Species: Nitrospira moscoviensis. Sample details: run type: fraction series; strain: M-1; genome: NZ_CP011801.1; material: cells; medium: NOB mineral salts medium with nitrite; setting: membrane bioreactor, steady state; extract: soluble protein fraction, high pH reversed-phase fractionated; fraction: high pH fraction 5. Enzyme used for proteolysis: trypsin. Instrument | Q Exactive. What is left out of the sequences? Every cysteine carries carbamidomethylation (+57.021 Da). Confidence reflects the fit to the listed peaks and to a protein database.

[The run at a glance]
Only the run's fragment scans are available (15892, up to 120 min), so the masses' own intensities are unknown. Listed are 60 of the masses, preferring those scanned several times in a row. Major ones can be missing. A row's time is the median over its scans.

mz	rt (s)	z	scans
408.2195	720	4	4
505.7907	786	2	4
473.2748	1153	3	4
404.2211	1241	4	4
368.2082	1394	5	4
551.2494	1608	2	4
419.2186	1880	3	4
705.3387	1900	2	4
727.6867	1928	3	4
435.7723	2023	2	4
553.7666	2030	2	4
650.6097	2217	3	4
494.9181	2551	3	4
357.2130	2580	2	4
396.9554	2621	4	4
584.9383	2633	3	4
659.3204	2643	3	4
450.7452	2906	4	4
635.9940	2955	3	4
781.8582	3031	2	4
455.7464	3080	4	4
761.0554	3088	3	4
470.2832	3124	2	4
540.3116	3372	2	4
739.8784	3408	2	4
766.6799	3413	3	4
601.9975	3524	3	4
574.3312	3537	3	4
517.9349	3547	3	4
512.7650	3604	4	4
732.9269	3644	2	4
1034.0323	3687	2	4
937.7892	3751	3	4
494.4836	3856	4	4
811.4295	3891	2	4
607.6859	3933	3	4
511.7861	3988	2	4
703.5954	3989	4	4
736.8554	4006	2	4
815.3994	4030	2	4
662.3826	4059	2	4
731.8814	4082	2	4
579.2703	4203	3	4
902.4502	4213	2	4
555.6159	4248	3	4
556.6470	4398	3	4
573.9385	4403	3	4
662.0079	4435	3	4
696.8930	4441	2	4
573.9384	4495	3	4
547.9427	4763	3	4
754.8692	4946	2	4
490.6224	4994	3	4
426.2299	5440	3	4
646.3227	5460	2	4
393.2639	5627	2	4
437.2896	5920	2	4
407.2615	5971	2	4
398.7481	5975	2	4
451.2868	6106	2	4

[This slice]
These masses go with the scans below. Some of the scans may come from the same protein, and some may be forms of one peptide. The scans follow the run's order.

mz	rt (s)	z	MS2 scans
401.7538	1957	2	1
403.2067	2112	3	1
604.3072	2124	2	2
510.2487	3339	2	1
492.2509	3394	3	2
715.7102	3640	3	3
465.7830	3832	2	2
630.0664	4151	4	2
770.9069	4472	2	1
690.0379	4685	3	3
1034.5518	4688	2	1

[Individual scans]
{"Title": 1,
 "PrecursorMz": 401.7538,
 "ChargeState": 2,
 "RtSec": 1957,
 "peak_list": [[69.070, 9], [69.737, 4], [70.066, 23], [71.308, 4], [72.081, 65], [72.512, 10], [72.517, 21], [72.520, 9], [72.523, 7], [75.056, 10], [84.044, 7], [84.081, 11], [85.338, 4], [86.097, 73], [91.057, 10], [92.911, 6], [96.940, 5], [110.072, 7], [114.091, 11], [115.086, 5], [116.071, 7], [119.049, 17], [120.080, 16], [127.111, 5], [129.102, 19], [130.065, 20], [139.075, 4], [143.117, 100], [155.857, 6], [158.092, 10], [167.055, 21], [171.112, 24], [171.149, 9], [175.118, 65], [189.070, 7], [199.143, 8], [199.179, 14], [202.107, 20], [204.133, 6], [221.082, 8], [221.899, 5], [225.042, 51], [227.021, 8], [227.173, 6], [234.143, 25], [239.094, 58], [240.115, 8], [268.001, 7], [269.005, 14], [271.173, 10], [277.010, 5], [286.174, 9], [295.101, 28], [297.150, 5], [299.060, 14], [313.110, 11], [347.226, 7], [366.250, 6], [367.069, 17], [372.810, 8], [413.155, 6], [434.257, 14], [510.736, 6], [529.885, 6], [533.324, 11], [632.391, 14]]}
Peak assignments: 143.117 is a2 | 86.097 is imm(L/I) | 72.081 is imm(V) | 234.143 is y2 | 171.112 is b2 | 129.102 is y1-H2O | 434.257 is y4 | 632.391 is y6 | 533.324 is y5 | 84.081 is imm(K-NH3) | 286.174 is VVS internal | 347.226 is y3
Best candidate: GIVVSLSK, 0.99
Source protein: UDP-N-acetylenolpyruvoylglucosamine reductase (murB, A0A0K2G802)

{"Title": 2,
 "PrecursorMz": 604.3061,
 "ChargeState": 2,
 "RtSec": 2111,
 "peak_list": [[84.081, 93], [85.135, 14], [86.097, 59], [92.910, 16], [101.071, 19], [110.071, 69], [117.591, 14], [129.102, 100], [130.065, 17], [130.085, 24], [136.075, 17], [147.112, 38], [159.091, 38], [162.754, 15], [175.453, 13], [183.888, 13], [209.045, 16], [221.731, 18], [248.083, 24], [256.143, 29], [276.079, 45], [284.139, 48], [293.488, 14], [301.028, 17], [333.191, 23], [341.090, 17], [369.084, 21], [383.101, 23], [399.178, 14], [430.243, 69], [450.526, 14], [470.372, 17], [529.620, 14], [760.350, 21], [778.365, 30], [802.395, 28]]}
Peak assignments: 129.102 is y1-H2O | 84.081 is imm(K-NH3) | 430.243 is y3 | 147.112 is y1 | 159.091 is imm(W) | 778.365 is b7 | 130.085 is y1-NH3 | 333.191 is y2 | 760.350 is b7-H2O | 101.071 is imm(Q)
Best candidate: KGQTFTDPWK, 0.90
Source protein: Pyruvate:ferredoxin oxidoreductase alpha subunit (porA, A0A0K2G8Q9)

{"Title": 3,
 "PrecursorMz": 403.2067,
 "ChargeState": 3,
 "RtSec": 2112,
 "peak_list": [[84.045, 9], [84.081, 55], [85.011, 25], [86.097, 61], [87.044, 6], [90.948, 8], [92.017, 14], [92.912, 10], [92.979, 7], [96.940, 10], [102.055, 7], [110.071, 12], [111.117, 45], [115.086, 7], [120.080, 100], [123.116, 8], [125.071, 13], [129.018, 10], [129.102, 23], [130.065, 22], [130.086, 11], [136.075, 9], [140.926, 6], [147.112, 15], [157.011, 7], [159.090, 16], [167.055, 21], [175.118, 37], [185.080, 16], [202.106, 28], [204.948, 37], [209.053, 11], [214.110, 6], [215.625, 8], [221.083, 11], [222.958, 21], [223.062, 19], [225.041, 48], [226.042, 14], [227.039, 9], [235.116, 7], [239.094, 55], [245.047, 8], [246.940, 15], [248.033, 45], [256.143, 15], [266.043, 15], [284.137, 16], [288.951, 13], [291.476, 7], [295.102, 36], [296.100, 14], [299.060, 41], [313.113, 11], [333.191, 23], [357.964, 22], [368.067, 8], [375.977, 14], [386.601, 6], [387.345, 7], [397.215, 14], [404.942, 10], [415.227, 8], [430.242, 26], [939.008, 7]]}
Same neutral mass as scan 2, at another charge and at about the same time. The peaks in common include that scan's y1, y2 and y3.
Peak assignments: 120.080 is imm(F) | 84.081 is imm(K-NH3) | 430.242 is y3 | 333.191 is y2 | 129.102 is y1-H2O | 159.090 is imm(W) | 147.112 is y1 | 397.215 is b4-H2O | 130.086 is y1-NH3 | 84.045 is imm(Q-NH3) | 215.625 is y3²⁺ | 415.227 is b4
Best candidate: KGQTFTDPWK, 0.90
Source protein: Pyruvate:ferredoxin oxidoreductase alpha subunit (porA, A0A0K2G8Q9)

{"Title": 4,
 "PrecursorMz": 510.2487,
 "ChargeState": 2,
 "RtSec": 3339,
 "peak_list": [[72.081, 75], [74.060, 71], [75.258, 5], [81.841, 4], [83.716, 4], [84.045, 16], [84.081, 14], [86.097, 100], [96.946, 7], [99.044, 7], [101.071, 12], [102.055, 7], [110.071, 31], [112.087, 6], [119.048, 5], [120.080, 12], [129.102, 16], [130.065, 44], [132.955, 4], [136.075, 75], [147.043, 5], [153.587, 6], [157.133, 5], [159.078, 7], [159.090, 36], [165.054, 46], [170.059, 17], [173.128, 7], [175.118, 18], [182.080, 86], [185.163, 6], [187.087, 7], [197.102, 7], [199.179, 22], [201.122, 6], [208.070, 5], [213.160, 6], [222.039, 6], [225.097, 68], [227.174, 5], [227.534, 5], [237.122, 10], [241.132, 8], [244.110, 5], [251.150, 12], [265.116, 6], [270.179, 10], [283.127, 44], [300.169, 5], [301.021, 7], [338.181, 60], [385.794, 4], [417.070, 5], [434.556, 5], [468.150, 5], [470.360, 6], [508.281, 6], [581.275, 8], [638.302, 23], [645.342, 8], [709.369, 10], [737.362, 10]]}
Peak assignments: 86.097 is imm(L/I) | 182.080 is y1 | 136.075 is imm(Y) | 72.081 is imm(V) | 74.060 is imm(T) | 225.097 is b2 | 338.181 is b3 | 283.127 is y2 | 159.090 is imm(W) | 110.071 is imm(H) | 638.302 is b6 | 251.150 is HL internal | 737.362 is b7 | 581.275 is b5 | 173.128 is VT-CO internal | 197.102 is a2 | 265.116 is y2-H2O | 201.122 is VT internal | 300.169 is LW internal
Best candidate: SHLWGGVTY, 0.99
Source protein: Lipoprotein (NITMOv2_0584, A0A0K2G7W4)

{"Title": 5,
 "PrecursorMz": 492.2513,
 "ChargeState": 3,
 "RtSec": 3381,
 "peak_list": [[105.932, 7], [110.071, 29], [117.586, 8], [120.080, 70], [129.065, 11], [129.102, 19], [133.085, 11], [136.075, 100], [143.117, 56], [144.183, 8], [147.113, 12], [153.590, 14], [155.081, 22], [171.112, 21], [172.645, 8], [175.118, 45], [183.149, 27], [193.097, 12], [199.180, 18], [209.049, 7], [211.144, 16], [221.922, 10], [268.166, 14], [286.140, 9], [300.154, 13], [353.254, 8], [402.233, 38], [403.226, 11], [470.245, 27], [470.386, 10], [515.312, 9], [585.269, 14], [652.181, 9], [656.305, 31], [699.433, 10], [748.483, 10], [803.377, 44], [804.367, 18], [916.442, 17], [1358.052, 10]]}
Peak assignments: 136.075 is imm(Y) | 120.080 is imm(F) | 175.118 is y1 | 803.377 is y7 | 656.305 is y6 | 110.071 is imm(H) | 183.149 is PL-CO internal | 470.245 is y4 | 155.081 is GP internal | 211.144 is PL internal | 268.166 is GPL internal | 585.269 is y5 | 129.065 is b2
Best candidate: AGYGPLLFADSAHR, 0.90
Source protein: Putative Response regulator, CheY-like (NITMOv2_2130, A0A0K2GD68)

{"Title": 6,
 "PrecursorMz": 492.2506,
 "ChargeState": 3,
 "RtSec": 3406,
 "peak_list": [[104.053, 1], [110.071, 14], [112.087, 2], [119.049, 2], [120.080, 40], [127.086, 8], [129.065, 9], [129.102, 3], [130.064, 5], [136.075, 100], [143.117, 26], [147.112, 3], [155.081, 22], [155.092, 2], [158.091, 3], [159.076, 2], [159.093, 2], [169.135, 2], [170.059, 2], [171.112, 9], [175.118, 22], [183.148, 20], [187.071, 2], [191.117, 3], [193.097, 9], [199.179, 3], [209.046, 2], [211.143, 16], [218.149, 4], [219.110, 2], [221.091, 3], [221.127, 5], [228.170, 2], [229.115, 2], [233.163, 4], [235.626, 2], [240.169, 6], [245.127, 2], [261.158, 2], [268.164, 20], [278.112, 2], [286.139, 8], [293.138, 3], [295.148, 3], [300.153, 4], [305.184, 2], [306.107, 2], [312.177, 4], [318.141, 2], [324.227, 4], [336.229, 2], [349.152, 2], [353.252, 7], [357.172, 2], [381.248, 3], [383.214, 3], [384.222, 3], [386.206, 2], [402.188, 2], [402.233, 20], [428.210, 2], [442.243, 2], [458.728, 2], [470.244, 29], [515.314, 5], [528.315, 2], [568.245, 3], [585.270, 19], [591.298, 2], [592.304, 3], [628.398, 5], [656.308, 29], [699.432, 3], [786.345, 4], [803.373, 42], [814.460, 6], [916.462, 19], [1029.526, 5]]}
Same precursor as scan 5 and at about the same time. Recurring here: that scan's b2, y1, y4, y5, y6 and y7.
Peak assignments: 136.075 is imm(Y) | 803.373 is y7 | 120.080 is imm(F) | 470.244 is y4 | 656.308 is y6 | 175.118 is y1 | 155.081 is GP internal | 183.148 is PL-CO internal | 268.164 is GPL internal | 916.462 is y8 | 585.270 is y5 | 211.143 is PL internal | 110.071 is imm(H) | 193.097 is GY-CO internal | 129.065 is b2 | 127.086 is GP-CO internal | 312.177 is y2 | 786.345 is y7-NH3 | 233.163 is LF-CO internal | 324.227 is PLL internal | 295.148 is y2-NH3 | 381.248 is GPLL internal | 221.091 is GY internal | 568.245 is y5-NH3 | 158.091 is y1-NH3 | 191.117 is FA-CO internal | 383.214 is y3 | 293.138 is y5²⁺ | 592.304 is y11²⁺ | 318.141 is YGP internal | 402.188 is y7²⁺ | 187.071 is AD internal | 349.152 is b4 | 219.110 is FA internal | 261.158 is LF internal | 458.728 is y8²⁺ | 235.626 is y4²⁺ | 159.076 is SA internal | 278.112 is GYG internal | 112.087 is imm(R-NH3)
Best candidate: AGYGPLLFADSAHR, 0.99
Source protein: Putative Response regulator, CheY-like (NITMOv2_2130, A0A0K2GD68)

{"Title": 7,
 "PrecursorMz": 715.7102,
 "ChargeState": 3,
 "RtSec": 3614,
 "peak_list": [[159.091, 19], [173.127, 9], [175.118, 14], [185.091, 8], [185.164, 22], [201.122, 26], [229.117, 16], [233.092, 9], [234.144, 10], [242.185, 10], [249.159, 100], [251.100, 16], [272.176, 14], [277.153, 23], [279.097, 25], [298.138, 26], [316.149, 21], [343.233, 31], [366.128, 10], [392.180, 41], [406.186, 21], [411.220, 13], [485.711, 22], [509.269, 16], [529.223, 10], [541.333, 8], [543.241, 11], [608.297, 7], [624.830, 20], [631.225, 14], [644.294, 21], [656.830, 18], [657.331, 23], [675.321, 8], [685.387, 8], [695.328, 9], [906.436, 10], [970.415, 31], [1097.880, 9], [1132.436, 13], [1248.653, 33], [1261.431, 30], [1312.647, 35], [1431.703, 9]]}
Peak assignments: 249.159 is a2 | 392.180 is b3 | 1312.647 is y13 | 1248.653 is y13-CH4SO | 343.233 is y3 | 298.138 is AEP internal | 657.331 is y13²⁺ isotope | 277.153 is b2 | 316.149 is DLS internal | 624.830 is y13-CH4SO²⁺ | 656.830 is y13²⁺ | 685.387 is y7 | 608.297 is y12²⁺
Best candidate: YLDLSIKPPSAQM(ox)AAAEPVK, 0.90
Source protein: Lipoprotein (NITMOv2_0584, A0A0K2G7W4)

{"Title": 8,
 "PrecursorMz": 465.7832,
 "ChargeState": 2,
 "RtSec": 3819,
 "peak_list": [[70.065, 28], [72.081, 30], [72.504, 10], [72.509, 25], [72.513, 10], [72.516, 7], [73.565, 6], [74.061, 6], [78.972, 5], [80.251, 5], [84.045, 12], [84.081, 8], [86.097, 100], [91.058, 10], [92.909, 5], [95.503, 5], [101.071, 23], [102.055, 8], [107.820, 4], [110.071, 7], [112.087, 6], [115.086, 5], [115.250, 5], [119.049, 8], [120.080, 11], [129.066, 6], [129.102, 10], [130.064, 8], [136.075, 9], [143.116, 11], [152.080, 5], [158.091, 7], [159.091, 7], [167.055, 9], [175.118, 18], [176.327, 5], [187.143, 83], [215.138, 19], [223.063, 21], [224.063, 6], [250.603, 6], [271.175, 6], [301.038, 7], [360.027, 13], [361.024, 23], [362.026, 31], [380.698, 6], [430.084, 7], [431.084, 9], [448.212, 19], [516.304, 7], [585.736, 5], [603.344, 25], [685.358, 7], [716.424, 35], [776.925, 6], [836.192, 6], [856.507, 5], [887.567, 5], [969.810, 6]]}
Peak assignments: 86.097 is imm(L/I) | 187.143 is a2 | 716.424 is y6 | 72.081 is imm(V) | 603.344 is y5 | 215.138 is b2 | 175.118 is y1 | 84.045 is imm(E-H2O) | 102.055 is imm(E) | 158.091 is y1-NH3 | 112.087 is imm(R-NH3) | 271.175 is y2-NH3 | 74.061 is a1
Best candidate: TLLSEVLR, 0.99
Source protein: Putative Response regulator, CheY-like (NITMOv2_2130, A0A0K2GD68)

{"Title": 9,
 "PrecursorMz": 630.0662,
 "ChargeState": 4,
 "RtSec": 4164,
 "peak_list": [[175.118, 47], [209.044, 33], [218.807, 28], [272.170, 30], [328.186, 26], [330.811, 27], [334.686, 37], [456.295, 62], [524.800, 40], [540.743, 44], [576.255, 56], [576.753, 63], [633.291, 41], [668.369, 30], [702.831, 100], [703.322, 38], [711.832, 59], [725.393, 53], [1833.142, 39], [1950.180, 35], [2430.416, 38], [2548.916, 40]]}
Peak assignments: 702.831 is b13-H2O²⁺ | 576.753 is b10²⁺ isotope | 456.295 is y4 | 711.832 is b13²⁺ | 576.255 is b10²⁺ | 725.393 is y7 | 175.118 is y1 | 540.743 is b9²⁺ | 703.322 is b13-NH3²⁺ | 334.686 is y6²⁺ | 668.369 is y6 | 272.170 is y2
Best candidate: DENEALRDHAIASLGQAGPDAIPR at M+1, 0.90
Source protein: HEAT repeat domain-containing protein (NITMOv2_4496, A0A0K2GIV2)

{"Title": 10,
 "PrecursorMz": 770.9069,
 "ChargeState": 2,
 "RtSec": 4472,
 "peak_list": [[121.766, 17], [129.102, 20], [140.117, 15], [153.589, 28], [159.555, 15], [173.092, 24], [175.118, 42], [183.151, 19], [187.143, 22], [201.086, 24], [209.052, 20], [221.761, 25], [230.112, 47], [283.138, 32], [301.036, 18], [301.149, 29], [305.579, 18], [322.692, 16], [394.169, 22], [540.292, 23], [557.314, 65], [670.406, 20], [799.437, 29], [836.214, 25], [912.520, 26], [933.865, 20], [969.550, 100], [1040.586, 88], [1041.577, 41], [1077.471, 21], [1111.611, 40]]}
Peak assignments: 969.550 is y8 | 1040.586 is y9 | 557.314 is y4 | 230.112 is TQ internal | 175.118 is y1 | 1111.611 is y10 | 283.138 is ATQ-H2O internal | 799.437 is y6 | 301.149 is ATQ internal | 912.520 is y7 | 173.092 is a2 | 201.086 is b2 | 540.292 is y4-NH3 | 670.406 is y5
Best candidate: EATQAAGIELPVWR, 0.99
Source protein: Putative Phosphoglycolate phosphatase (NITMOv2_2001, A0A0K2GBU9)

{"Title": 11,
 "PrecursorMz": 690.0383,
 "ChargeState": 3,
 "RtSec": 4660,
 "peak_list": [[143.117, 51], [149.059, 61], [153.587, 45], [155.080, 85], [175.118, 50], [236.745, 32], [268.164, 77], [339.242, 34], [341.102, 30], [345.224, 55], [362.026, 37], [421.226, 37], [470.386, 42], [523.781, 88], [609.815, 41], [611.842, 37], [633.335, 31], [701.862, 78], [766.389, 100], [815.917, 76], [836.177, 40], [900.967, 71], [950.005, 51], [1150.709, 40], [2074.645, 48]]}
Peak assignments: 766.389 is y14²⁺ | 523.781 is y9²⁺ | 155.080 is PG internal | 701.862 is y13²⁺ | 268.164 is b3 | 815.917 is y15²⁺ | 900.967 is y17²⁺ | 345.224 is y3 | 143.117 is a2 | 175.118 is y1 | 609.815 is y11²⁺ | 421.226 is y7-NH3²⁺ | 633.335 is y18³⁺
Best candidate: AVPGLVEALGDSTLREDVAR, 0.90
Source protein: HEAT repeat domain-containing protein (NITMOv2_4496, A0A0K2GIV2)

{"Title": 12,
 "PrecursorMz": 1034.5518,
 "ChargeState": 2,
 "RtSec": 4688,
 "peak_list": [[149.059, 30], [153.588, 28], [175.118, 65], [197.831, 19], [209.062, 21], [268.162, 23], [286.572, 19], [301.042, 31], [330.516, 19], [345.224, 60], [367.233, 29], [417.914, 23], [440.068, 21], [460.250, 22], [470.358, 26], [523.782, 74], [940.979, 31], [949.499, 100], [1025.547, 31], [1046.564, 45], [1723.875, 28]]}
Same neutral mass as scan 11, at another charge and at about the same time. Shared peaks include that scan's b3, y1 and y3.
Peak assignments: 949.499 is y18²⁺ | 175.118 is y1 | 345.224 is y3 | 1046.564 is y9 | 940.979 is y18-NH3²⁺ | 1025.547 is prec-H2O²⁺ | 367.233 is VPGL internal | 1723.875 is b17 | 268.162 is b3 | 460.250 is y4
Best candidate: AVPGLVEALGDSTLREDVAR, 0.90
Source protein: HEAT repeat domain-containing protein (NITMOv2_4496, A0A0K2GIV2)

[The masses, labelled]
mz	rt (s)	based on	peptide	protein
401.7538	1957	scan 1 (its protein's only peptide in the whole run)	GIVVSLSK	murB (rests on one peptide)
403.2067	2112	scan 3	KGQTFTDPWK	porA
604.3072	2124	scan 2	KGQTFTDPWK	porA
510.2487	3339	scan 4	SHLWGGVTY	Lipoprotein (A0A0K2G7W4)
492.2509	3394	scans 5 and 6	AGYGPLLFADSAHR	Putative Response regulator, CheY-like (A0A0K2GD68)
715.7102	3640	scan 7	YLDLSIKPPSAQM(ox)AAAEPVK	Lipoprotein (A0A0K2G7W4)
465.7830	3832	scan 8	TLLSEVLR	Putative Response regulator, CheY-like (A0A0K2GD68)
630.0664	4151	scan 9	DENEALRDHAIASLGQAGPDAIPR at M+1	HEAT repeat domain-containing protein (A0A0K2GIV2)
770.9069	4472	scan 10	EATQAAGIELPVWR	Putative Phosphoglycolate phosphatase (A0A0K2GBU9)
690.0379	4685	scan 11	AVPGLVEALGDSTLREDVAR	HEAT repeat domain-containing protein (A0A0K2GIV2)
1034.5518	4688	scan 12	AVPGLVEALGDSTLREDVAR	HEAT repeat domain-containing protein (A0A0K2GIV2)

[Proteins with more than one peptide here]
- Scans 4 and 7: 2 peptides of Lipoprotein (NITMOv2_0584, A0A0K2G7W4). These scans cover residues 29-48 and 68-76 of its 212 residues.
- Scans 5, 6 and 8: 2 peptides of Putative Response regulator, CheY-like (NITMOv2_2130, A0A0K2GD68). These scans cover residues 14-21 and 23-36 of its 210 residues.
- Scans 9, 11 and 12: 2 peptides of HEAT repeat domain-containing protein (NITMOv2_4496, A0A0K2GIV2). These scans cover residues 19-42 and 131-150 of its 254 residues.